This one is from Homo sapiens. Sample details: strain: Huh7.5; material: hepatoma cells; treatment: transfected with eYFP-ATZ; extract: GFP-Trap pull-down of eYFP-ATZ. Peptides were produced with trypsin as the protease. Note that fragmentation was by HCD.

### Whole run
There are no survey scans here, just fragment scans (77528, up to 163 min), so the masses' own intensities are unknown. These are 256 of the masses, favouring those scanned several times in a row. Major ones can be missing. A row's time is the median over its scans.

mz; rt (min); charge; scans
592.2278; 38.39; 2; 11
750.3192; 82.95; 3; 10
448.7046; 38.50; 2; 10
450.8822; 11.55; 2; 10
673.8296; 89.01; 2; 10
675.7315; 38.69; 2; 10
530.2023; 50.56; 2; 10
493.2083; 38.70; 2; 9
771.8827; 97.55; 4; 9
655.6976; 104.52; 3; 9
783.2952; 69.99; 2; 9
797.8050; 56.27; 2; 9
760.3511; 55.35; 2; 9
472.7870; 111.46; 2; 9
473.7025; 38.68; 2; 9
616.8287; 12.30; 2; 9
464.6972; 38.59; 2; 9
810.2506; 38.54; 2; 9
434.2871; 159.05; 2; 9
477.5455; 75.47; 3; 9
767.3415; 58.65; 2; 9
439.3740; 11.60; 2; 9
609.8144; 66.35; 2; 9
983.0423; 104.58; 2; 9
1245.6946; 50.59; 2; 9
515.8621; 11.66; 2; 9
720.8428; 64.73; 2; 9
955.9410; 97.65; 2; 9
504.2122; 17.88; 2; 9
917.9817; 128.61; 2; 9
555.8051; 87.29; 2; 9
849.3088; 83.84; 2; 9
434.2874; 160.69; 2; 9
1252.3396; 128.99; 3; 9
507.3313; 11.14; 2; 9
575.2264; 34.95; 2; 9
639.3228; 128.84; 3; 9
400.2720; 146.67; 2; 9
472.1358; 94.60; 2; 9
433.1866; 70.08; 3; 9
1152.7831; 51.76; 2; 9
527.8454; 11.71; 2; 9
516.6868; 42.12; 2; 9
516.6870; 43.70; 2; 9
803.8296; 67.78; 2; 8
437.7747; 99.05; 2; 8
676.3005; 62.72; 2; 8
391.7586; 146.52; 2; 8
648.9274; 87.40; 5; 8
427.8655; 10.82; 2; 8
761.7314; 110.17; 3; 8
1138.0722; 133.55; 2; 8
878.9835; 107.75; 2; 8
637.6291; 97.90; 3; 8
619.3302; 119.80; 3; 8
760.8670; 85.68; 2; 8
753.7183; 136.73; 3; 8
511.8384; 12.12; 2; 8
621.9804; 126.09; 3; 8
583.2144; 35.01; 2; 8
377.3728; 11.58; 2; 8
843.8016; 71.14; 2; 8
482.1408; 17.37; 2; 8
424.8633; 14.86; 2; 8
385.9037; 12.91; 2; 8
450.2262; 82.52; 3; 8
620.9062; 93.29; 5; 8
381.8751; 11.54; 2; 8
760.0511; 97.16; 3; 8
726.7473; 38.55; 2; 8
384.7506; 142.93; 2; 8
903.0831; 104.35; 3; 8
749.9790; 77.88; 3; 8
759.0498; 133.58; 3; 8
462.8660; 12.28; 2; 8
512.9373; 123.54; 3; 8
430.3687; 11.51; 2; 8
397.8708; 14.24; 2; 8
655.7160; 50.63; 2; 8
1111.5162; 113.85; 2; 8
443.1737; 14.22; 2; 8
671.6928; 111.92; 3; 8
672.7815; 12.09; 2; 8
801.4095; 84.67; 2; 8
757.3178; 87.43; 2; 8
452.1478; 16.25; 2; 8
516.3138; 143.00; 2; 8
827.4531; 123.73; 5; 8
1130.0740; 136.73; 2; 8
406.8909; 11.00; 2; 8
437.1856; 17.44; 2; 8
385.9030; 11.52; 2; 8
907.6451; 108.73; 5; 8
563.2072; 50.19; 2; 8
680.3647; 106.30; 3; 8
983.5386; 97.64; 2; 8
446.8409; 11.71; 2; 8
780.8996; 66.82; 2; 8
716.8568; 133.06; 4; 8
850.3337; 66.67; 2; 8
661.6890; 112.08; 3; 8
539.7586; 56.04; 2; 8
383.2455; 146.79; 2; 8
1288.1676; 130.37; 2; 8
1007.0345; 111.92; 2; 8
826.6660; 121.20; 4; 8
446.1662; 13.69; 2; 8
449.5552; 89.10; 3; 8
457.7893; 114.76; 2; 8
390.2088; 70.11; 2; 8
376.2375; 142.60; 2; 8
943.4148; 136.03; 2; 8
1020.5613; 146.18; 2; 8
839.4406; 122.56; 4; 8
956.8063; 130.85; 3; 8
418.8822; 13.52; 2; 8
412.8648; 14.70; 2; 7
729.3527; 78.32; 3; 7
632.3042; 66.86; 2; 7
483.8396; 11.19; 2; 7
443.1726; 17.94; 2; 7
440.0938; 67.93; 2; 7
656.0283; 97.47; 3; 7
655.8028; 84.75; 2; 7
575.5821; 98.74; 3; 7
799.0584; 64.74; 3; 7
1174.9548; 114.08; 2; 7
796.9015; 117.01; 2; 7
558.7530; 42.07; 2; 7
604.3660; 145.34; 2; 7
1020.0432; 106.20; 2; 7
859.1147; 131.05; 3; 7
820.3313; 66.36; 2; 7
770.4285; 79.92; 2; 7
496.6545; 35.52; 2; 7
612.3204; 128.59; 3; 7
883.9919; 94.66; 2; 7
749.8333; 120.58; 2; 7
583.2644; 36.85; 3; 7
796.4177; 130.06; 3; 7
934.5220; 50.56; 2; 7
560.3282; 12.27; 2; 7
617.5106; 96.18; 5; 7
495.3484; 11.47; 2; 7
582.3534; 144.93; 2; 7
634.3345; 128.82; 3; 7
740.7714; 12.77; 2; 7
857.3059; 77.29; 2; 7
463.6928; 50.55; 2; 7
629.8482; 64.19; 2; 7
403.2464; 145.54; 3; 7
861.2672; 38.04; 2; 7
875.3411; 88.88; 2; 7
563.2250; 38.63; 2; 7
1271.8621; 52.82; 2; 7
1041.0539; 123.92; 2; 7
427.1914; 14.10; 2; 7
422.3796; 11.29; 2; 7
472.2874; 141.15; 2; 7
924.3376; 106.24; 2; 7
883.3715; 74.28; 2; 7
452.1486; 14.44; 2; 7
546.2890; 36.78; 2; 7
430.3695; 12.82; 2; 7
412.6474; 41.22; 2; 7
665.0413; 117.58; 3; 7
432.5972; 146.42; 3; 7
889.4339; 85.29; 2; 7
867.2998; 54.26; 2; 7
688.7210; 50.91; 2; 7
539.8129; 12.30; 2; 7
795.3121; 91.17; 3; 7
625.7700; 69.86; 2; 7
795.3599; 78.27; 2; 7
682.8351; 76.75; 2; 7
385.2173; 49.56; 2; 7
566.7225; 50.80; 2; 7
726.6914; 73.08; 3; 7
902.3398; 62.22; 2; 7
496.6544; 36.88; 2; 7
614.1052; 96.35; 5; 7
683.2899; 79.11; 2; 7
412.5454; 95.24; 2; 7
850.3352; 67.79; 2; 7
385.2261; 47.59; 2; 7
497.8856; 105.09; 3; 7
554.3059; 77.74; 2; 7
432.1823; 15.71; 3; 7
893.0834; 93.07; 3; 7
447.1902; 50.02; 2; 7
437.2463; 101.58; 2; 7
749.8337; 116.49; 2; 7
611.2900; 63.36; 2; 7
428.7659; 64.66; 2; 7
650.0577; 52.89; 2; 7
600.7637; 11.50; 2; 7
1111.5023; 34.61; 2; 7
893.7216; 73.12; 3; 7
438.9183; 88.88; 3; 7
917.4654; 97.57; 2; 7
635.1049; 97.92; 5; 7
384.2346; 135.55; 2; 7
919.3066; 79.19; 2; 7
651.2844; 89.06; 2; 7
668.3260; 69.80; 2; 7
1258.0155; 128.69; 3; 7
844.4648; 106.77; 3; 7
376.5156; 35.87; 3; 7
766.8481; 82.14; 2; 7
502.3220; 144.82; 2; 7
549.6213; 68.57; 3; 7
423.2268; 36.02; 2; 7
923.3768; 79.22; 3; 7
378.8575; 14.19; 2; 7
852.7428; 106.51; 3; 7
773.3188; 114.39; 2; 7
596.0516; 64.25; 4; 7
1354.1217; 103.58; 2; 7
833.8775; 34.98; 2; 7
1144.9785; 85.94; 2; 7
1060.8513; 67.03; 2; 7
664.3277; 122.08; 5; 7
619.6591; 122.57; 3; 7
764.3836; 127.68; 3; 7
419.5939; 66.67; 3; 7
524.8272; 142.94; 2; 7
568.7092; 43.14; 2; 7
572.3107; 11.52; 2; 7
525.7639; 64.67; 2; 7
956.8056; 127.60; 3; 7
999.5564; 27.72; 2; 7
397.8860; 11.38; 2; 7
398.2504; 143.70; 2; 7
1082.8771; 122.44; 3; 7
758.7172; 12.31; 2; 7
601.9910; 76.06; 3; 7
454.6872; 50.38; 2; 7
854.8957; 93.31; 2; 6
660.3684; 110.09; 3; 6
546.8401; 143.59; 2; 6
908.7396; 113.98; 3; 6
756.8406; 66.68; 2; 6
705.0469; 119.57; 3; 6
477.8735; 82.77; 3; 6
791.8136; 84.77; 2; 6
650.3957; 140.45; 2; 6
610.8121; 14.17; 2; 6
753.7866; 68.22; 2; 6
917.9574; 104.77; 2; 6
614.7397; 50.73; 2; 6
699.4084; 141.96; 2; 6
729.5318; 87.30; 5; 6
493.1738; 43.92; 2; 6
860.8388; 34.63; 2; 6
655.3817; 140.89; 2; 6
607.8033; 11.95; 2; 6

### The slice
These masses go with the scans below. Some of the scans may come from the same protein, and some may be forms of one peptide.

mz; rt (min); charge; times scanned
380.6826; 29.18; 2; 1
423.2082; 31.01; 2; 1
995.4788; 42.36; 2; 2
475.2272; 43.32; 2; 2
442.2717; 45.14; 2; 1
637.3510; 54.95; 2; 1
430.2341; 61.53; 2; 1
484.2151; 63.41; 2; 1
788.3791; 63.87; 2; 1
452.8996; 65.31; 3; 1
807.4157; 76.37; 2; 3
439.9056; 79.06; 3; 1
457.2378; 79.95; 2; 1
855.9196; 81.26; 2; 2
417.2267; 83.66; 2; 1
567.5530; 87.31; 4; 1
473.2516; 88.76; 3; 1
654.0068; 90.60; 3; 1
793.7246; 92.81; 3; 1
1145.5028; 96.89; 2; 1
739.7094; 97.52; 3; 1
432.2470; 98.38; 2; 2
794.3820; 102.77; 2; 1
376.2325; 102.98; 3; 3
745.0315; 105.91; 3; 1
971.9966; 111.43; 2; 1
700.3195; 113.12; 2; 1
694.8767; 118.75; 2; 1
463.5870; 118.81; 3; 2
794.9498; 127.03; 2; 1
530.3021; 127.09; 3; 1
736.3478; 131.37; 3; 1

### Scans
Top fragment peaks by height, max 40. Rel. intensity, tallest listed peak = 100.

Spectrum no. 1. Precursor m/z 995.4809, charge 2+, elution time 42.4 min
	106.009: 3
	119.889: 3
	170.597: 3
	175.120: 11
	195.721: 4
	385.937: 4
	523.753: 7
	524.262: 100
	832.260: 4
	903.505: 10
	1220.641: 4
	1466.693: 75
Peak labels:
m/z 175.120: y_1+
m/z 524.262: y_3+
m/z 1466.693: b_12+
ID: RPDTTRLYDFNSYWR
Confidence: 45%
From: Iduronate 2-sulfatase (IDS, P22304), if the peptide is right

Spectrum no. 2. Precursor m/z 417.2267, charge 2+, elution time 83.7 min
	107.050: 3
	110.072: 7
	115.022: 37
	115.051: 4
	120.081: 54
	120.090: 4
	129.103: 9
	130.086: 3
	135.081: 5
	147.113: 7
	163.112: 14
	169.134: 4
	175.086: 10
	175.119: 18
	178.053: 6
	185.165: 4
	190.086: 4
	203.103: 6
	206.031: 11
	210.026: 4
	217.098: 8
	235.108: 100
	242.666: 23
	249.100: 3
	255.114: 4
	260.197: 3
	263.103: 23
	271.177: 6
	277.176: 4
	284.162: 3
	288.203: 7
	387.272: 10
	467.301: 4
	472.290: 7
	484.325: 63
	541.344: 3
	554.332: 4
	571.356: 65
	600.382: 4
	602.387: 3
Peak labels:
m/z 120.081: F immonium
m/z 175.119: y_1+
m/z 235.108: a_2+
m/z 242.666: y_4++
m/z 263.103: b_2+
m/z 271.177: y_2-NH3+
m/z 277.176: y_5-H2O++
m/z 284.162: int SPV
m/z 288.203: y_2+
m/z 387.272: y_3+
m/z 467.301: y_4-NH3+
m/z 484.325: y_4+
m/z 554.332: y_5-NH3+
m/z 571.356: y_5+
ID: DFSPVLR
Confidence: 90%
From: 17-beta-hydroxysteroid dehydrogenase type 2 (HSD17B2, P37059)

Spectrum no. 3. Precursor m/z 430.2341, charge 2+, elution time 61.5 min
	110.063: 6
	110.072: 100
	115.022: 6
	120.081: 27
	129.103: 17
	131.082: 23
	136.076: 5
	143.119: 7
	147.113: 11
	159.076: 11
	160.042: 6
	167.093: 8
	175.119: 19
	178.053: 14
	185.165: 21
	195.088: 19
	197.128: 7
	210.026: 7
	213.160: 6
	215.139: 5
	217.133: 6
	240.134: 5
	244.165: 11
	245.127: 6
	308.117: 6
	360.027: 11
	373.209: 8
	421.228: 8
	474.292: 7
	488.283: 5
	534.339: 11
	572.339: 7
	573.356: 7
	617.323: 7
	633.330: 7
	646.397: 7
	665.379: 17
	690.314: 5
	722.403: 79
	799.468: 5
Peak labels:
m/z 110.072: H immonium
m/z 120.081: F immonium
m/z 167.093: a_2+
m/z 175.119: y_1+
m/z 185.165: int LV-CO
m/z 195.088: b_2+
m/z 213.160: int LV
m/z 308.117: b_3-H2O+
m/z 421.228: precursor-H2O++
m/z 534.339: y_4+
m/z 665.379: y_5+
m/z 722.403: y_6+
ID: HGMFLVR
Confidence: 99%
From: Crk-like protein (CRKL, P46109)

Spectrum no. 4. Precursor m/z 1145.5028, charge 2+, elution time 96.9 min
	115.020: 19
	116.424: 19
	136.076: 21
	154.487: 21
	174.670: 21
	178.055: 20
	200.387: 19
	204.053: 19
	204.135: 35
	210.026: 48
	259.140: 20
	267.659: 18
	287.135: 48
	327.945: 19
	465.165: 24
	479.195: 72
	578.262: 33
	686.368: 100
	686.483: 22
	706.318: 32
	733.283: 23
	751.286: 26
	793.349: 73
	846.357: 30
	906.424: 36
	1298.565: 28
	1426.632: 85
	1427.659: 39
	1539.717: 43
Peak labels:
m/z 136.076: Y immonium
m/z 204.135: y_2+
m/z 259.140: a_4+
m/z 287.135: b_4+
m/z 465.165: int YGED
m/z 479.195: y_4+
m/z 578.262: y_5+
m/z 706.318: y_6+
m/z 733.283: b_8-H2O+
m/z 751.286: b_8+
m/z 793.349: y_7+
m/z 846.357: b_9-H2O+
m/z 906.424: y_8+
m/z 1298.565: y_11+
m/z 1426.632: y_13+
m/z 1539.717: y_14+
ID: TGGAYGEDLGADYNLSQVC[+57.0215]DGK
Confidence: 90%
From: Fatty acid synthase (FASN, P49327)

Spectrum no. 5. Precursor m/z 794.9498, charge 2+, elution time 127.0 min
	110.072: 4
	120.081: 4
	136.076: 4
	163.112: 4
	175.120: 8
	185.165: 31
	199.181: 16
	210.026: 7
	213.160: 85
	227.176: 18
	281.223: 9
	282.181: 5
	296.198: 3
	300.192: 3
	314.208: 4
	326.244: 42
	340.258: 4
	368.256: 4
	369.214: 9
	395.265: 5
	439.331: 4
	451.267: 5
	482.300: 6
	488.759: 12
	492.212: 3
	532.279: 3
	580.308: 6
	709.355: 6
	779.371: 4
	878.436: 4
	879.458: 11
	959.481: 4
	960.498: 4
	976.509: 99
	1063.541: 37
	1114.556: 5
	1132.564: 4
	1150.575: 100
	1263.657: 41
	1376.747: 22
Peak labels:
m/z 136.076: Y immonium
m/z 175.120: y_1+
m/z 185.165: a_2+
m/z 199.181: int LL-CO
m/z 213.160: b_2+
m/z 227.176: int LL
m/z 296.198: int LLS-H2O
m/z 314.208: int LLS
m/z 326.244: b_3+
m/z 340.258: int LLL
m/z 439.331: b_4+
m/z 451.267: y_3+
m/z 488.759: y_8++
m/z 532.279: y_9++
m/z 580.308: y_4+
m/z 709.355: y_5+
m/z 879.458: y_7+
m/z 959.481: y_8-NH3+
m/z 976.509: y_8+
m/z 1063.541: y_9+
m/z 1132.564: y_10-H2O+
m/z 1150.575: y_10+
m/z 1263.657: y_11+
m/z 1376.747: y_12+
ID: VLLLSSPGLEELYR
Confidence: 99%
From: Cell cycle and apoptosis regulator protein 2 (CCAR2, Q8N163)

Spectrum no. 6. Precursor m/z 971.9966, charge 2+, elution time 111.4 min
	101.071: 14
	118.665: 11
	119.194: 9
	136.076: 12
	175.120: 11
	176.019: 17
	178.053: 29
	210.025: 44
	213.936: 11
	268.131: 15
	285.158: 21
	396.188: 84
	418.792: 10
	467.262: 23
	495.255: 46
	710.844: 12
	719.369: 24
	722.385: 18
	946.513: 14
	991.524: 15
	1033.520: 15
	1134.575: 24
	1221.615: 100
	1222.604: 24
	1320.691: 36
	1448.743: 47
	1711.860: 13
Peak labels:
m/z 101.071: Q immonium
m/z 175.120: y_1+
m/z 268.131: b_3+
m/z 285.158: int GVQ
m/z 396.188: b_4+
m/z 467.262: a_5+
m/z 495.255: b_5+
m/z 719.369: y_7+
m/z 722.385: b_7+
m/z 946.513: y_9+
m/z 1033.520: y_10+
m/z 1134.575: y_11+
m/z 1221.615: y_12+
m/z 1320.691: y_13+
m/z 1448.743: y_14+
ID: [-17.0265]-QGVQVQVSTSNISSLEGAR
Confidence: 99%
From: Fatty acid synthase (FASN, P49327)

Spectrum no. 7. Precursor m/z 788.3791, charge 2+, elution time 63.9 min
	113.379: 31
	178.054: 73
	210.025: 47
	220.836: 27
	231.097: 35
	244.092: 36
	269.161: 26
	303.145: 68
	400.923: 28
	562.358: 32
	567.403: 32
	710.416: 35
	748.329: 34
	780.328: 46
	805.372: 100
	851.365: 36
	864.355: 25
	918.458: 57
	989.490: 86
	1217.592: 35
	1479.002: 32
Peak labels:
m/z 231.097: b_2+
m/z 805.372: y_8+
m/z 918.458: y_9+
m/z 989.490: y_10+
m/z 1217.592: y_12+
ID: TEQDLALGTDAEGQK
Confidence: 90%
From: Syntaxin-binding protein 3 (STXBP3, O00186)

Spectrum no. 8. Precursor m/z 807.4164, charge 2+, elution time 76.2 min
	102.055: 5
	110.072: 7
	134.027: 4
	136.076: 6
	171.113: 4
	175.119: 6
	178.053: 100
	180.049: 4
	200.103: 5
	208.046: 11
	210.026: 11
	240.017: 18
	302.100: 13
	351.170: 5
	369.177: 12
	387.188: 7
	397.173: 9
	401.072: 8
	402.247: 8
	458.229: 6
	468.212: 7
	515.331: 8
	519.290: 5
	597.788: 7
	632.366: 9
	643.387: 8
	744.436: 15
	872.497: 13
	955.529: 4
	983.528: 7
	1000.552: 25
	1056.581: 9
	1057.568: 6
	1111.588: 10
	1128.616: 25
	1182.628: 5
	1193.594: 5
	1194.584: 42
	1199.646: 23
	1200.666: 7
Peak labels:
m/z 102.055: a_1+
m/z 171.113: int GL
m/z 175.119: y_1+
m/z 200.103: int AQ
m/z 302.100: b_3+
m/z 397.173: b_4-H2O+
m/z 402.247: y_3+
m/z 468.212: b_5-H2O+
m/z 515.331: y_4+
m/z 643.387: y_5+
m/z 744.436: y_6+
m/z 872.497: y_7+
m/z 983.528: y_8-NH3+
m/z 1000.552: y_8+
m/z 1111.588: y_9-NH3+
m/z 1128.616: y_9+
m/z 1182.628: y_10-NH3+
m/z 1194.584: b_11-H2O+
m/z 1199.646: y_10+
ID: EDGLAQQQTQLNLR
Confidence: 99%
From: Fatty acid synthase (FASN, P49327)

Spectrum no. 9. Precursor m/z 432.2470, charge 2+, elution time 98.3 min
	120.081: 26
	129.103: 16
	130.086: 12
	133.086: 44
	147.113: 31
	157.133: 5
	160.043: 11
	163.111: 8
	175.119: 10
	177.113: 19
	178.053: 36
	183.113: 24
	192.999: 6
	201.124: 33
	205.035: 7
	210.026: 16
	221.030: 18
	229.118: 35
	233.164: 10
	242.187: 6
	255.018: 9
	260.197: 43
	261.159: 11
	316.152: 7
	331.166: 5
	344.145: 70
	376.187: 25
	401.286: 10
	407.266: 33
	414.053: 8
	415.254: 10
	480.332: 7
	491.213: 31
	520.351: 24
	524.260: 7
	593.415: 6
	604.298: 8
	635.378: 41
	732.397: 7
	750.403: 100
Peak labels:
m/z 120.081: F immonium
m/z 129.103: y_1-H2O+
m/z 130.086: y_1-NH3+
m/z 147.113: y_1+
m/z 201.124: a_2+
m/z 229.118: b_2+
m/z 233.164: int LF-CO
m/z 242.187: y_2-H2O+
m/z 260.197: y_2+
m/z 261.159: int LF
m/z 316.152: a_3+
m/z 344.145: b_3+
m/z 376.187: int DLF
m/z 407.266: y_3+
m/z 491.213: int DDLF
m/z 520.351: y_4+
m/z 604.298: b_5+
m/z 635.378: y_5+
m/z 732.397: y_6-H2O+
m/z 750.403: y_6+
ID: LDDLFLK
Confidence: 99%
From: Leucine-rich PPR motif-containing protein, mitochondrial (LRPPRC, P42704)

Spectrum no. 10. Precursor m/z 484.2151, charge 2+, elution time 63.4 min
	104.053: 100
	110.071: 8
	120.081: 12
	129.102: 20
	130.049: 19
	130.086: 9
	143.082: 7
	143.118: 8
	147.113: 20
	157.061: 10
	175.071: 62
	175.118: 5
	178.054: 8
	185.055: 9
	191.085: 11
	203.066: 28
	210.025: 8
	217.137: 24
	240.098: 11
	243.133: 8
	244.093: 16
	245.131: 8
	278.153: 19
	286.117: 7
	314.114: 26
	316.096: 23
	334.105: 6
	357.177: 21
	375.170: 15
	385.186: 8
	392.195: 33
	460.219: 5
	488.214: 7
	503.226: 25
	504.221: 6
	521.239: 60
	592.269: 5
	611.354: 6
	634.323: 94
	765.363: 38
Peak labels:
m/z 104.053: M immonium
m/z 129.102: y_1-H2O+
m/z 130.086: y_1-NH3+
m/z 147.113: y_1+
m/z 175.071: a_2+
m/z 185.055: b_2-H2O+
m/z 203.066: b_2+
m/z 217.137: int MI-CO
m/z 243.133: int IE
m/z 244.093: int EN
m/z 245.131: int MI
m/z 278.153: y_2+
m/z 316.096: b_3-H2O+
m/z 334.105: b_3+
m/z 357.177: int IEN
m/z 375.170: y_3-NH3+
m/z 392.195: y_3+
m/z 488.214: int MIEN
m/z 503.226: y_4-H2O+
m/z 521.239: y_4+
m/z 634.323: y_5+
m/z 765.363: y_6+
ID: DSMIENMK
Confidence: 99%
From: General vesicular transport factor p115 (USO1, O60763)

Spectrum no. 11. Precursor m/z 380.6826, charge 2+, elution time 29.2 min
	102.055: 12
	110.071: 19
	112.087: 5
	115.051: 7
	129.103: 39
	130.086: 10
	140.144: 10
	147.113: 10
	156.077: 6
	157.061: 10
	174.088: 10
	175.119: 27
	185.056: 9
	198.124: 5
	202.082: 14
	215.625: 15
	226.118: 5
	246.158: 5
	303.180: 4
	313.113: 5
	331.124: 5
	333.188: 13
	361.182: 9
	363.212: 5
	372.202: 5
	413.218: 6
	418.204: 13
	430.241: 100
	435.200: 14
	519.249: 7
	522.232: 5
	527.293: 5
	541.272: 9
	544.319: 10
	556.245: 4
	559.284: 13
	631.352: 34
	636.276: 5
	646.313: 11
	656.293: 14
Peak labels:
m/z 102.055: E immonium
m/z 112.087: R-NH3 immonium
m/z 174.088: a_2+
m/z 175.119: y_1+
m/z 185.056: b_2-NH3+
m/z 202.082: b_2+
m/z 215.625: y_4++
m/z 246.158: y_2+
m/z 313.113: b_3-H2O+
m/z 331.124: b_3+
m/z 333.188: y_3+
m/z 413.218: y_4-NH3+
m/z 430.241: y_4+
m/z 541.272: y_5-H2O+
m/z 559.284: y_5+
m/z 646.313: y_6+
ID: NSEPSAR
Confidence: 99%
From: Septin-9 (SEPTIN9, Q9UHD8)

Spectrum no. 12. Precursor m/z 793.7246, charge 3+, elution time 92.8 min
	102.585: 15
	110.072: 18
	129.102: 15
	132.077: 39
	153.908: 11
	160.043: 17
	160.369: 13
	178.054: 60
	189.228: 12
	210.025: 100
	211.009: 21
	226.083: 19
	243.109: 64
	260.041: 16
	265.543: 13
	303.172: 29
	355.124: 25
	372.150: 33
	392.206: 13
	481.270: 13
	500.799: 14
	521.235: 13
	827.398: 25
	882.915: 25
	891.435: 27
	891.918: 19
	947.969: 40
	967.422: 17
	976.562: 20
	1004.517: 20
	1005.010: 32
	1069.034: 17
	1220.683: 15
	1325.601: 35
Peak labels:
m/z 129.102: y_1-H2O+
m/z 226.083: b_2-NH3+
m/z 243.109: b_2+
m/z 355.124: b_3-NH3+
m/z 372.150: b_3+
m/z 521.235: y_4+
m/z 827.398: y_14++
m/z 882.915: y_15-NH3++
m/z 891.435: y_15++
m/z 947.969: y_16++
m/z 967.422: y_8+
m/z 1004.517: y_17++
m/z 1005.010: y_17++ isotope
m/z 1069.034: y_18++
m/z 1325.601: y_11+
ID: NQELLQSQLTEKDSMIENMK
Confidence: 90%
From: General vesicular transport factor p115 (USO1, O60763)

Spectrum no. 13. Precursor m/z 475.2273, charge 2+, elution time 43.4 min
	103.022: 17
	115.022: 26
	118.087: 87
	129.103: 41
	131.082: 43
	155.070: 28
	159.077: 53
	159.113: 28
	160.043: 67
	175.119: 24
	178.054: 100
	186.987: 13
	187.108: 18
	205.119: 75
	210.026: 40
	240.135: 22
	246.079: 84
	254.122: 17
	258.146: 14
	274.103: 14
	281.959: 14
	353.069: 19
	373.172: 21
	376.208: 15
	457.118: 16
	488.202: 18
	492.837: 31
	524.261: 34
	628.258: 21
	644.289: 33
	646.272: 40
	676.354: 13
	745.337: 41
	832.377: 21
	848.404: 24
Peak labels:
m/z 118.087: y_1+
m/z 131.082: a_2+
m/z 159.077: b_2+
m/z 187.108: y_2-H2O+
m/z 205.119: y_2+
m/z 240.135: int EK-H2O
m/z 258.146: int EK
m/z 274.103: b_3+
m/z 373.172: b_7++
m/z 488.202: int DEKD
m/z 628.258: b_6-H2O+
m/z 646.272: b_6+
m/z 676.354: y_6+
m/z 745.337: b_7+
m/z 832.377: b_8+
m/z 848.404: y_8+
ID: TGDEKDVSV
Confidence: 99%
From: Hsp90 co-chaperone Cdc37 (CDC37, Q16543)

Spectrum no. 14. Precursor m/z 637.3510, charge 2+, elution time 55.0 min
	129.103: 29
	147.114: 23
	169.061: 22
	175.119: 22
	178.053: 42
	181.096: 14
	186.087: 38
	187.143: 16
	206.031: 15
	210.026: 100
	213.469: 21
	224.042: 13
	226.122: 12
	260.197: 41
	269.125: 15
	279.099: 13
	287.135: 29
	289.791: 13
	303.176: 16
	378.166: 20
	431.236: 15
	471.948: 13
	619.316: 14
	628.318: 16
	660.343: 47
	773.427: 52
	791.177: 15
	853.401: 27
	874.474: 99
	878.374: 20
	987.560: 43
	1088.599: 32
Peak labels:
m/z 169.061: b_2-NH3+
m/z 175.119: y_1+
m/z 186.087: b_2+
m/z 269.125: b_3-H2O+
m/z 287.135: b_3+
m/z 303.176: y_2+
m/z 431.236: y_3+
m/z 660.343: y_5+
m/z 773.427: y_6+
m/z 874.474: y_7+
m/z 987.560: y_8+
m/z 1088.599: y_9+
ID: GQTLTLTQQQR
Confidence: 90%
From: Calcium-transporting ATPase type 2C member 1 (ATP2C1, P98194)

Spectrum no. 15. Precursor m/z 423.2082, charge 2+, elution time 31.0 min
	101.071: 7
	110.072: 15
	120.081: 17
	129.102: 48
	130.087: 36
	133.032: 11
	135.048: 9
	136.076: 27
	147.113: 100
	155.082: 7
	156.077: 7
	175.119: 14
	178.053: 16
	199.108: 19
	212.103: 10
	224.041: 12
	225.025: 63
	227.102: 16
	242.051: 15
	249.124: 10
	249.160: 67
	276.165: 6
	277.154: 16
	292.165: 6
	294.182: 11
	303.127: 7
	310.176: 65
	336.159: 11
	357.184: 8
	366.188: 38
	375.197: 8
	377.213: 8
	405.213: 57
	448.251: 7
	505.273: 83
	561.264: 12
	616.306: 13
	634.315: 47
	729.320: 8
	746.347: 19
Peak labels:
m/z 175.119: y_1+
m/z 212.103: b_3+
m/z 276.165: y_2+
m/z 357.184: y_7-H2O++
m/z 366.188: y_7++
m/z 377.213: y_3+
m/z 448.251: y_4+
m/z 505.273: y_5+
m/z 616.306: y_6-H2O+
m/z 634.315: y_6+
ID: GGPEGATTR
Confidence: 99%
From: Bifunctional epoxide hydrolase 2 (EPHX2, P34913)

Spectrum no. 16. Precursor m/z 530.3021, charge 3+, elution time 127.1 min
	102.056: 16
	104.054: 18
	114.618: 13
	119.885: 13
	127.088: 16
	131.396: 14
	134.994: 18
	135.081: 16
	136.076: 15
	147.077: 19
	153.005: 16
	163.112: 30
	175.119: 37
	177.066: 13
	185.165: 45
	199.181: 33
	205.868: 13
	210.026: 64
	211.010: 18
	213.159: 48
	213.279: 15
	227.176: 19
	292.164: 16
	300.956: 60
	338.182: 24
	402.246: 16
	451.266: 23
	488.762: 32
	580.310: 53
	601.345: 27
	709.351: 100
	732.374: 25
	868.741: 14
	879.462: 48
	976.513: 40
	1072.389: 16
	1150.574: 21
Same neutral mass as scan 5, in a different charge state and at about the same time. The peaks in common include that scan's y_1+, y_3+, y_4+, y_5+, y_7+, y_8+, y_8++ and y_10+.
Peak labels:
m/z 102.056: E immonium
m/z 136.076: Y immonium
m/z 175.119: y_1+
m/z 185.165: a_2+
m/z 199.181: int LL-CO
m/z 213.159: b_2+
m/z 227.176: int LL
m/z 338.182: y_2+
m/z 451.266: y_3+
m/z 488.762: y_8++
m/z 580.310: y_4+
m/z 709.351: y_5+
m/z 879.462: y_7+
m/z 976.513: y_8+
m/z 1150.574: y_10+
ID: VLLLSSPGLEELYR
Confidence: 99%
From: Cell cycle and apoptosis regulator protein 2 (CCAR2, Q8N163)

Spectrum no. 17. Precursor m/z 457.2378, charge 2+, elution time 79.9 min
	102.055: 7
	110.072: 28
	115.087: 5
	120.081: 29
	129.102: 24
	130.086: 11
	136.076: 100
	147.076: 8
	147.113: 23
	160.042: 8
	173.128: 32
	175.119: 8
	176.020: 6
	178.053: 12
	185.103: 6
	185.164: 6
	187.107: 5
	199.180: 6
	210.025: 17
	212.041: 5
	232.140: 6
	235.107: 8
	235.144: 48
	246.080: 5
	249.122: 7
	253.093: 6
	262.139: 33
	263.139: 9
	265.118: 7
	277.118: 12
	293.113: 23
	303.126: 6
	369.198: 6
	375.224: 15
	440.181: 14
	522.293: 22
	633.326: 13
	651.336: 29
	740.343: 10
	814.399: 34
Peak labels:
m/z 102.055: E immonium
m/z 120.081: F immonium
m/z 129.102: y_1-H2O+
m/z 130.086: y_1-NH3+
m/z 136.076: Y immonium
m/z 147.113: y_1+
m/z 235.144: a_2+
m/z 249.122: int EF-CO
m/z 262.139: y_2+
m/z 263.139: b_2+
m/z 265.118: int YE-CO
m/z 277.118: int EF
m/z 293.113: int YE
m/z 375.224: y_3+
m/z 440.181: int YEF
m/z 522.293: y_4+
m/z 633.326: y_5-H2O+
m/z 651.336: y_5+
m/z 814.399: y_6+
ID: VYEFLDK
Confidence: 99%
From: 26S proteasome non-ATPase regulatory subunit 3 (PSMD3, O43242)

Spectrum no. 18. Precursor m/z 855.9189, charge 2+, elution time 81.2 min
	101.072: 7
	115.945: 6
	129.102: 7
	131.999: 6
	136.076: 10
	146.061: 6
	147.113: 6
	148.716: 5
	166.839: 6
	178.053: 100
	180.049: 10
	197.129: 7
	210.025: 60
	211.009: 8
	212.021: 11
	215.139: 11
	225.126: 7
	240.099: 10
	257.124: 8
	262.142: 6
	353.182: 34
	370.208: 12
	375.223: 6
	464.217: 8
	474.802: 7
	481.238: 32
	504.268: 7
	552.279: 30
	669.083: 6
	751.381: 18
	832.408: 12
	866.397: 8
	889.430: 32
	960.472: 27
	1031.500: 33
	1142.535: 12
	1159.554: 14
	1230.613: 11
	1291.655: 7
Peak labels:
m/z 101.072: Q immonium
m/z 129.102: y_1-H2O+
m/z 147.113: y_1+
m/z 197.129: a_2+
m/z 225.126: b_2+
m/z 257.124: int QQ
m/z 353.182: b_3+
m/z 370.208: int LQQ
m/z 375.223: y_3+
m/z 464.217: b_4-NH3+
m/z 481.238: b_4+
m/z 504.268: y_4+
m/z 552.279: b_5+
m/z 751.381: b_7+
m/z 832.408: y_7+
m/z 889.430: y_8+
m/z 960.472: y_9+
m/z 1031.500: y_10+
m/z 1142.535: y_11-NH3+
m/z 1159.554: y_11+
m/z 1230.613: y_12+
ID: [-17.0265]-QLQQAQAAGAEQEVEK
Confidence: 99%
From: Flap endonuclease 1 (FEN1, P39748)

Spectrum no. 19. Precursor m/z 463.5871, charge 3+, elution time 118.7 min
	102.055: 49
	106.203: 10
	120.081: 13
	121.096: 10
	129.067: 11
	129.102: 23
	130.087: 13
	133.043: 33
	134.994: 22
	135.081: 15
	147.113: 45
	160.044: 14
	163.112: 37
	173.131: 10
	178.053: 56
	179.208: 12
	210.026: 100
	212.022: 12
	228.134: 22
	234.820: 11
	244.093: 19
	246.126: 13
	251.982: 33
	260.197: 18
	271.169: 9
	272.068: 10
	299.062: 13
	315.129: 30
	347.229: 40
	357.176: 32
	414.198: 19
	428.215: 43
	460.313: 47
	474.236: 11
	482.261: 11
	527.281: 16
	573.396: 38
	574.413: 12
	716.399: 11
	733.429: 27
Peak labels:
m/z 102.055: E immonium
m/z 129.102: y_1-H2O+
m/z 130.087: y_1-NH3+
m/z 133.043: C(cam) immonium
m/z 147.113: y_1+
m/z 228.134: b_2+
m/z 260.197: y_2+
m/z 315.129: int NEA
m/z 347.229: y_3+
m/z 357.176: b_3+
m/z 414.198: int NEAV
m/z 428.215: b_4+
m/z 460.313: y_4+
m/z 474.236: int C[+57.0215]LLS
m/z 527.281: b_5+
m/z 573.396: y_5+
m/z 716.399: y_6-NH3+
m/z 733.429: y_6+
ID: INEAVEC[+57.0215]LLSLK
Confidence: 99%
From: Bifunctional glutamate/proline--tRNA ligase (EPRS1, P07814)

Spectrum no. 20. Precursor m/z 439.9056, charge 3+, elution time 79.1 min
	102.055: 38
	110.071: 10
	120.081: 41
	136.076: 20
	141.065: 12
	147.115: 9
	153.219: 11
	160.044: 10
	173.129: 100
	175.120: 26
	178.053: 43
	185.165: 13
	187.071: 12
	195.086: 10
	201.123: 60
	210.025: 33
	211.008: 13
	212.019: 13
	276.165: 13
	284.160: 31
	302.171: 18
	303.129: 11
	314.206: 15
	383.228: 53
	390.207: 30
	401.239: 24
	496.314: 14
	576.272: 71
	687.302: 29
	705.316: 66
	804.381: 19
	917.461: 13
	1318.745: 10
Peak labels:
m/z 102.055: E immonium
m/z 173.129: a_2+
m/z 175.120: y_1+
m/z 187.071: int EG
m/z 201.123: b_2+
m/z 276.165: y_2+
m/z 284.160: b_3-H2O+
m/z 302.171: b_3+
m/z 314.206: int ITV
m/z 383.228: b_4-H2O+
m/z 390.207: y_3+
m/z 401.239: b_4+
m/z 496.314: b_5-H2O+
m/z 576.272: y_5+
m/z 687.302: y_6-H2O+
m/z 705.316: y_6+
m/z 804.381: y_7+
m/z 917.461: y_8+
ID: SITVLVEGENTR
Confidence: 99%
From: DNA replication licensing factor MCM7 (MCM7, P33993)

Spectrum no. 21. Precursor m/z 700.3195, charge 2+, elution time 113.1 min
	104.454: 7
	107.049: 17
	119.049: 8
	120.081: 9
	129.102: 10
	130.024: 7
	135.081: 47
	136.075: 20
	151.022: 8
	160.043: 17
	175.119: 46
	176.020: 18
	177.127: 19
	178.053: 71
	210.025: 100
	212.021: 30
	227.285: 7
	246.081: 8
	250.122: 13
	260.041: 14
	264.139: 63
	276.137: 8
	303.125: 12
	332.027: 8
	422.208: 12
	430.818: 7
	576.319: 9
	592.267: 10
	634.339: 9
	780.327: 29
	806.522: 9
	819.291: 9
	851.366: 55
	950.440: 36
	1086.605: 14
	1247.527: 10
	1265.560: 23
Peak labels: -
ID: no peptide assigned

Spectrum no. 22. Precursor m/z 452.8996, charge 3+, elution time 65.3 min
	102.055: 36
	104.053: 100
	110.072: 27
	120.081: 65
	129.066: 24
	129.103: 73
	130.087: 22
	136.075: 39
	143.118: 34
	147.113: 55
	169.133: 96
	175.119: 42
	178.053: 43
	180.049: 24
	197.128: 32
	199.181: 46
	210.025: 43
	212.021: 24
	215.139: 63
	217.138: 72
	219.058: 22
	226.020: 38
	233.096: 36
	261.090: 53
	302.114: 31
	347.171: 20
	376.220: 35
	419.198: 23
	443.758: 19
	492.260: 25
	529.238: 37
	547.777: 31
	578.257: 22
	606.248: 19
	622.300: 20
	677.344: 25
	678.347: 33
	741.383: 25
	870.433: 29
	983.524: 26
Peak labels:
m/z 102.055: E immonium
m/z 104.053: M immonium
m/z 110.072: H immonium
m/z 129.103: y_1-H2O+
m/z 130.087: y_1-NH3+
m/z 147.113: y_1+
m/z 217.138: a_2+
m/z 376.220: y_3+
m/z 492.260: y_8++
m/z 547.777: y_9-H2O++
m/z 622.300: y_10++
m/z 741.383: y_6+
m/z 870.433: y_7+
m/z 983.524: y_8+
ID: IMELEDHITQK
Confidence: 99%
From: Golgin subfamily A member 4 (GOLGA4, Q13439)

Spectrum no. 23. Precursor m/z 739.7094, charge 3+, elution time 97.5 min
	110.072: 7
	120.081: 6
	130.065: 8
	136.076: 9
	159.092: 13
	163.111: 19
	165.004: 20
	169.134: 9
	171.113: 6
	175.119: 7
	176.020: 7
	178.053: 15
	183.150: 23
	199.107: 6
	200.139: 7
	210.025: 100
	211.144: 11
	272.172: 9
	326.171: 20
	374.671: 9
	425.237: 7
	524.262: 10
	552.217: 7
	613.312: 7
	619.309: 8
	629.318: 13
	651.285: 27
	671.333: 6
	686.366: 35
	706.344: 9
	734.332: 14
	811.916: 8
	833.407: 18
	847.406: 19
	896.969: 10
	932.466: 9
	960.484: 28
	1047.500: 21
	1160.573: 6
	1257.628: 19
Peak labels:
m/z 110.072: H immonium
m/z 326.171: int PLD
m/z 374.671: b_7++
m/z 425.237: int PLDV
m/z 524.262: y_9++
m/z 552.217: b_5+
m/z 619.309: y_5+
m/z 629.318: y_11++
m/z 651.285: b_6+
m/z 734.332: y_6+
m/z 833.407: y_7+
m/z 847.406: b_8+
m/z 932.466: y_8+
m/z 960.484: b_9+
m/z 1047.500: y_9+
m/z 1160.573: y_10+
m/z 1257.628: y_11+
ID: GNQHDVPVIPLDVVDNQTEK
Confidence: 99%
From: Caspase-6 (CASP6, P55212)

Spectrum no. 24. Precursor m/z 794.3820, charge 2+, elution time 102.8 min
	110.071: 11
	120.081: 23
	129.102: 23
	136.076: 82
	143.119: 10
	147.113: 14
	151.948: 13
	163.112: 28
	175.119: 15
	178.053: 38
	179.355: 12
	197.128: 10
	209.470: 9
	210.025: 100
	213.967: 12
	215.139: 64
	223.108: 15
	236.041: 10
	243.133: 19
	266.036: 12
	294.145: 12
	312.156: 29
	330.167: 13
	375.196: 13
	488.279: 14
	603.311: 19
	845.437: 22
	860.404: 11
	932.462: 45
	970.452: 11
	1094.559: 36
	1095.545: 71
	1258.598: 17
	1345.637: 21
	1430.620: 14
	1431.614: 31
Peak labels:
m/z 129.102: y_1-H2O+
m/z 136.076: Y immonium
m/z 147.113: y_1+
m/z 215.139: a_2+
m/z 243.133: b_2+
m/z 312.156: b_3-H2O+
m/z 330.167: b_3+
m/z 375.196: y_3+
m/z 488.279: y_4+
m/z 603.311: y_5+
m/z 845.437: y_7+
m/z 932.462: y_8+
m/z 1095.545: y_9+
m/z 1258.598: y_10+
m/z 1345.637: y_11+
ID: ELSYYSLEDLNNK
Confidence: 99%
From: Complement C5 (C5, P01031)

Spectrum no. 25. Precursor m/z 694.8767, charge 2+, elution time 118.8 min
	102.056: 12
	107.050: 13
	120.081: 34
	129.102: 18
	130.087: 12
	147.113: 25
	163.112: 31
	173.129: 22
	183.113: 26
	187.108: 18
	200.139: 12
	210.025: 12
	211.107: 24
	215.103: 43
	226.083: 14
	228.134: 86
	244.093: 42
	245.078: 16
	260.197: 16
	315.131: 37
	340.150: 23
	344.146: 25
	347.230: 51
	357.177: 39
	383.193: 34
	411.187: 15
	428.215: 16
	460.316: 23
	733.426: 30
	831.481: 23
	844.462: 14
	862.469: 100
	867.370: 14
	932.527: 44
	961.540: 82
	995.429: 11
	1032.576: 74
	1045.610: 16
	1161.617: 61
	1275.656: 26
The same neutral mass as scan 19, in a different charge state and at about the same time. Shared peaks include that scan's b_2+, b_3+, b_4+, y_1+, y_2+, y_3+, y_4+ and y_6+.
Peak labels:
m/z 102.056: E immonium
m/z 129.102: y_1-H2O+
m/z 130.087: y_1-NH3+
m/z 147.113: y_1+
m/z 200.139: a_2+
m/z 211.107: b_2-NH3+
m/z 226.083: int NE-H2O
m/z 228.134: b_2+
m/z 244.093: int NE
m/z 260.197: y_2+
m/z 315.131: int NEA
m/z 340.150: b_3-NH3+
m/z 347.230: y_3+
m/z 357.177: b_3+
m/z 411.187: b_4-NH3+
m/z 428.215: b_4+
m/z 460.316: y_4+
m/z 733.426: y_6+
m/z 844.462: y_7-H2O+
m/z 862.469: y_7+
m/z 961.540: y_8+
m/z 1032.576: y_9+
m/z 1161.617: y_10+
m/z 1275.656: y_11+
ID: INEAVEC[+57.0215]LLSLK
Confidence: 99%
From: Bifunctional glutamate/proline--tRNA ligase (EPRS1, P07814)

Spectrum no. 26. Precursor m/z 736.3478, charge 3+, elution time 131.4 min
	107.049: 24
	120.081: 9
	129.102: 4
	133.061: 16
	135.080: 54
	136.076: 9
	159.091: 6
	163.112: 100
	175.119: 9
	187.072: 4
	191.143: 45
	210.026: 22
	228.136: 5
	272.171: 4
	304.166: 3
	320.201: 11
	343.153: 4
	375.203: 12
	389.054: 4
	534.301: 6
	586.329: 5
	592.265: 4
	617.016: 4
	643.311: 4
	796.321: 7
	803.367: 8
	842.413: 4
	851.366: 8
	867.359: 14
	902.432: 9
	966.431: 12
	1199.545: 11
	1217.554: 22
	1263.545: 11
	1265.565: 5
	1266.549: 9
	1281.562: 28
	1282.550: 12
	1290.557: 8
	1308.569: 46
Peak labels: -
ID: not identified

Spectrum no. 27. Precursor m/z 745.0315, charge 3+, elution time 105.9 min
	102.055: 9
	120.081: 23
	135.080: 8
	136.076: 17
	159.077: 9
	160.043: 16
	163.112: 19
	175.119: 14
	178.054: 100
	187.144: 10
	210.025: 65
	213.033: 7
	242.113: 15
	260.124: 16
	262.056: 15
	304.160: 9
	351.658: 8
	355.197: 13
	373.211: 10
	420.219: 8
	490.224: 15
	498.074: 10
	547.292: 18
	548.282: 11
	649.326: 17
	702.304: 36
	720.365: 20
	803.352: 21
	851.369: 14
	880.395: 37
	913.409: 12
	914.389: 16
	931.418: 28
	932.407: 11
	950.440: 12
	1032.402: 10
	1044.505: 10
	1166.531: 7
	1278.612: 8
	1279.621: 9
Peak labels:
m/z 102.055: E immonium
m/z 159.077: b_2+
m/z 175.119: y_1+
m/z 242.113: b_3-H2O+
m/z 260.124: b_3+
m/z 304.160: y_2+
m/z 351.658: y_6++
m/z 355.197: b_4-H2O+
m/z 373.211: b_4+
m/z 490.224: y_4+
m/z 702.304: y_6+
m/z 803.352: y_7+
m/z 913.409: y_8-H2O+
m/z 914.389: y_8-NH3+
m/z 931.418: y_8+
m/z 1044.505: y_9+
ID: SATIVADLSETTIQTPDGEER
Confidence: 99%
From: Aladin (AAAS, Q9NRG9)

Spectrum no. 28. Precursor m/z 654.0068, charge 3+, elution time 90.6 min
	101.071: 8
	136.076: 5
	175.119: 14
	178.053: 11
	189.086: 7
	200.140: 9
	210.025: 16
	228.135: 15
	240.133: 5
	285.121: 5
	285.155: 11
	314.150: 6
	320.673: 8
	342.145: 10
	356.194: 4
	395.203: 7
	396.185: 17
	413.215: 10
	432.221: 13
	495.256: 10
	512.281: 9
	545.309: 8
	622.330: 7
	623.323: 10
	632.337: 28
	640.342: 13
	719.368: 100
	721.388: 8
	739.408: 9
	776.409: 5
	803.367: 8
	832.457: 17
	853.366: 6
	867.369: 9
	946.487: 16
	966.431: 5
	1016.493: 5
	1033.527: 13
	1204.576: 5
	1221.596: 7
Compared with scan 6, the neutral mass is about 17.02 Da heavier. The peaks in common include scan 6's y_1+, y_7+, y_10+ and y_12+. Moved by the same mass: scan 6's b_3+ to 285.155, b_4+ to 413.215, b_5+ to 512.281, b_7+ to 739.408.
Peak labels:
m/z 101.071: a_1+
m/z 175.119: y_1+
m/z 189.086: int ST
m/z 200.140: int VQ-CO
m/z 228.135: int VQ
m/z 285.155: b_3+
m/z 356.194: int QVQ
m/z 395.203: b_4-H2O+
m/z 396.185: b_4-NH3+
m/z 413.215: b_4+
m/z 432.221: y_4+
m/z 495.256: b_5-NH3+
m/z 512.281: b_5+
m/z 545.309: y_5+
m/z 622.330: b_6-H2O+
m/z 632.337: y_6+
m/z 640.342: b_6+
m/z 719.368: y_7+
m/z 739.408: b_7+
m/z 832.457: y_8+
m/z 946.487: y_9+
m/z 1016.493: y_10-NH3+
m/z 1033.527: y_10+
m/z 1204.576: y_12-NH3+
m/z 1221.596: y_12+
ID: QGVQVQVSTSNISSLEGAR
Confidence: 99%
From: Fatty acid synthase (FASN, P49327)

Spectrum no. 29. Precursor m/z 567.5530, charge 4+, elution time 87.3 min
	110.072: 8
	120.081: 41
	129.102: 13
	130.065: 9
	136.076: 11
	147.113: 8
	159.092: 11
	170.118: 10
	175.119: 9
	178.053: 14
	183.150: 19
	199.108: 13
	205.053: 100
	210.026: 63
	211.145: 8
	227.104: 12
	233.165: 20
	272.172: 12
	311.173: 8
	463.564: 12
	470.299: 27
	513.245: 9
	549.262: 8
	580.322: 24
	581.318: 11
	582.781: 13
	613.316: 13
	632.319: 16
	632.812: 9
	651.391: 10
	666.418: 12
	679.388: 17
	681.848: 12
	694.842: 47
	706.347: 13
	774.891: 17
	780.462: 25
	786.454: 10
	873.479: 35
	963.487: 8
Peak labels:
m/z 129.102: y_1-H2O+
m/z 147.113: y_1+
m/z 311.173: int PVN
m/z 463.564: y_12+++
m/z 470.299: b_4+
m/z 580.322: b_11-NH3++
m/z 666.418: b_6+
m/z 694.842: y_12++
m/z 780.462: b_7+
m/z 963.487: y_8+
ID: KEVIPVNVPEAQEEMKEVAK
Confidence: 90%
From: Bifunctional glutamate/proline--tRNA ligase (EPRS1, P07814)

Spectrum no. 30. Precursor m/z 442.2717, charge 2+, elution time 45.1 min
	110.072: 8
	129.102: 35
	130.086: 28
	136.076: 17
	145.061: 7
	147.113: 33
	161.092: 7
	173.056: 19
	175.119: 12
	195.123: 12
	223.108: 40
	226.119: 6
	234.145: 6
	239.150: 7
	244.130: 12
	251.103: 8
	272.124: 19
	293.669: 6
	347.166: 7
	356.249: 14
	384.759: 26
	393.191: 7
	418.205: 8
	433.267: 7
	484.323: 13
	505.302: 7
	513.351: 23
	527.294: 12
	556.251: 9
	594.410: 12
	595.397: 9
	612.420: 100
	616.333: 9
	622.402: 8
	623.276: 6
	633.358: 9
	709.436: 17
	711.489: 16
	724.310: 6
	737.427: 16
Peak labels:
m/z 129.102: y_1-H2O+
m/z 130.086: y_1-NH3+
m/z 145.061: a_2+
m/z 147.113: y_1+
m/z 173.056: b_2+
m/z 244.130: a_3+
m/z 272.124: b_3+
m/z 356.249: y_6++
m/z 384.759: y_7++
m/z 433.267: precursor-H2O++
m/z 513.351: y_4+
m/z 527.294: b_5+
m/z 595.397: y_5-NH3+
m/z 612.420: y_5+
m/z 709.436: a_7+
m/z 711.489: y_6+
m/z 737.427: b_7+
ID: DGVVRPLK
Confidence: 99%
From: Fatty acid synthase (FASN, P49327)

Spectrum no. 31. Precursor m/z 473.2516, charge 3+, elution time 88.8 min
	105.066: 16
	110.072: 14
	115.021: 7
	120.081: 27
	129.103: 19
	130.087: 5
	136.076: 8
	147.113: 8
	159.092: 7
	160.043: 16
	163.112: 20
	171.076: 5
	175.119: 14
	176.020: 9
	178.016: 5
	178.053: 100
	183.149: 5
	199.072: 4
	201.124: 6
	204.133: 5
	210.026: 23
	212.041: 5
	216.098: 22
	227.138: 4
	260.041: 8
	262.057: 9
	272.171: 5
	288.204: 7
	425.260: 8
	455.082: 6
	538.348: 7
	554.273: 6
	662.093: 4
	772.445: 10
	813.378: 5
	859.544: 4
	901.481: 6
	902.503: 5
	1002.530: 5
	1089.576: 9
Peak labels:
m/z 110.072: H immonium
m/z 120.081: F immonium
m/z 175.119: y_1+
m/z 199.072: b_2-NH3+
m/z 216.098: b_2+
m/z 288.204: y_2+
m/z 425.260: y_3+
m/z 538.348: y_4+
m/z 772.445: y_6+
m/z 901.481: y_7+
m/z 1002.530: y_8+
m/z 1089.576: y_9+
ID: SQISTESFLHLR
Confidence: 99%
From: 5-oxoprolinase (OPLAH, O14841)

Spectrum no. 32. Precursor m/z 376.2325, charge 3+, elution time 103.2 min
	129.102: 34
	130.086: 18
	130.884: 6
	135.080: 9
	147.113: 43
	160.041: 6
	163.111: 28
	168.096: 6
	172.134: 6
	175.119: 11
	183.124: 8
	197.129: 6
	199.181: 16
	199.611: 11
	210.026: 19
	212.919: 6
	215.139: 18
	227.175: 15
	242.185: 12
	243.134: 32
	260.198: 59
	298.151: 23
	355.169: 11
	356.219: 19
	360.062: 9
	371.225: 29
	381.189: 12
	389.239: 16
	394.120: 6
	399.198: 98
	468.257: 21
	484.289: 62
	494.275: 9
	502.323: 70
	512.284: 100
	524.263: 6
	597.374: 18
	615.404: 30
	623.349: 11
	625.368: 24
Peak labels:
m/z 129.102: y_1-H2O+
m/z 130.086: y_1-NH3+
m/z 147.113: y_1+
m/z 199.181: int II-CO
m/z 215.139: int IE-CO
m/z 227.175: int II
m/z 242.185: y_2-H2O+
m/z 243.134: int IE
m/z 260.198: y_2+
m/z 356.219: int IIE
m/z 381.189: b_4-H2O+
m/z 399.198: b_4+
m/z 484.289: a_5+
m/z 494.275: b_5-H2O+
m/z 502.323: y_4+
m/z 512.284: b_5+
m/z 597.374: a_6+
m/z 615.404: y_5+
m/z 625.368: b_6+
ID: NVQGIIEILK
Confidence: 90%
Lower-ranked matches: NVQGIIIELK - 5%
These differ by one swap of neighbours.
From: Leucine-rich PPR motif-containing protein, mitochondrial (LRPPRC, P42704)

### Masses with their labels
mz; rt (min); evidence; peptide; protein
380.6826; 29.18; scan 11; NSEPSAR; SEPTIN9
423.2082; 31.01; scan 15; GGPEGATTR; EPHX2
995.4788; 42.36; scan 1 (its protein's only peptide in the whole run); RPDTTRLYDFNSYWR (only a guess); IDS, if the peptide is right (rests on one peptide)
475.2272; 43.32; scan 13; TGDEKDVSV; CDC37
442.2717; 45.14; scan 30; DGVVRPLK; FASN
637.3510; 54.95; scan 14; GQTLTLTQQQR; ATP2C1
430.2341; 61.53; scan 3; HGMFLVR; CRKL
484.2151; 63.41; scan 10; DSMIENMK; USO1
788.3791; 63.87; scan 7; TEQDLALGTDAEGQK; STXBP3
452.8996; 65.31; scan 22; IMELEDHITQK; GOLGA4
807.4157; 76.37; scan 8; EDGLAQQQTQLNLR; FASN
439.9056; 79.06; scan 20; SITVLVEGENTR; MCM7
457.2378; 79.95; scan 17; VYEFLDK; PSMD3
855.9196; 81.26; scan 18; [-17.0265]-QLQQAQAAGAEQEVEK; FEN1
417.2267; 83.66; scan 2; DFSPVLR; HSD17B2
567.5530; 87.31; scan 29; KEVIPVNVPEAQEEMKEVAK; EPRS1
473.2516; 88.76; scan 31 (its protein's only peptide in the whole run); SQISTESFLHLR; OPLAH (rests on one peptide)
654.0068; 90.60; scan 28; QGVQVQVSTSNISSLEGAR; FASN
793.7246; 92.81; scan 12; NQELLQSQLTEKDSMIENMK; USO1
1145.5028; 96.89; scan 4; TGGAYGEDLGADYNLSQVC[+57.0215]DGK; FASN
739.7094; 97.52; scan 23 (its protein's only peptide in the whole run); GNQHDVPVIPLDVVDNQTEK; CASP6 (rests on one peptide)
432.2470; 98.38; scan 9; LDDLFLK; LRPPRC
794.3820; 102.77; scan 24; ELSYYSLEDLNNK; C5
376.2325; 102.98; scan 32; NVQGIIEILK; LRPPRC
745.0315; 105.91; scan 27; SATIVADLSETTIQTPDGEER; AAAS
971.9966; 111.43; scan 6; [-17.0265]-QGVQVQVSTSNISSLEGAR; FASN
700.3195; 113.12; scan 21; unknown; -
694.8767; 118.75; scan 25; INEAVEC[+57.0215]LLSLK; EPRS1
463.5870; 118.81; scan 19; INEAVEC[+57.0215]LLSLK; EPRS1
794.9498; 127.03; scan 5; VLLLSSPGLEELYR; CCAR2
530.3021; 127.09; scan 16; VLLLSSPGLEELYR; CCAR2
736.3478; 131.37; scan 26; unknown; -

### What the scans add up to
- Scans 4, 6, 8, 28 and 30: 4 peptides of Fatty acid synthase (FASN, P49327). These scans cover residues 1820-1827, 1935-1953, 2207-2220 and 2450-2471 of its 2511 residues.
- Scans 9 and 32: 2 peptides of Leucine-rich PPR motif-containing protein, mitochondrial (LRPPRC, P42704). These scans cover residues 454-463 and 1351-1357 of its 1394 residues.
- Scans 10 and 12: 2 peptides of General vesicular transport factor p115 (USO1, O60763). These scans cover residues 745-764 of its 962 residues.
- Scans 19, 25 and 29: 2 peptides of Bifunctional glutamate/proline--tRNA ligase (EPRS1, P07814). These scans cover residues 513-532 and 850-861 of its 1512 residues.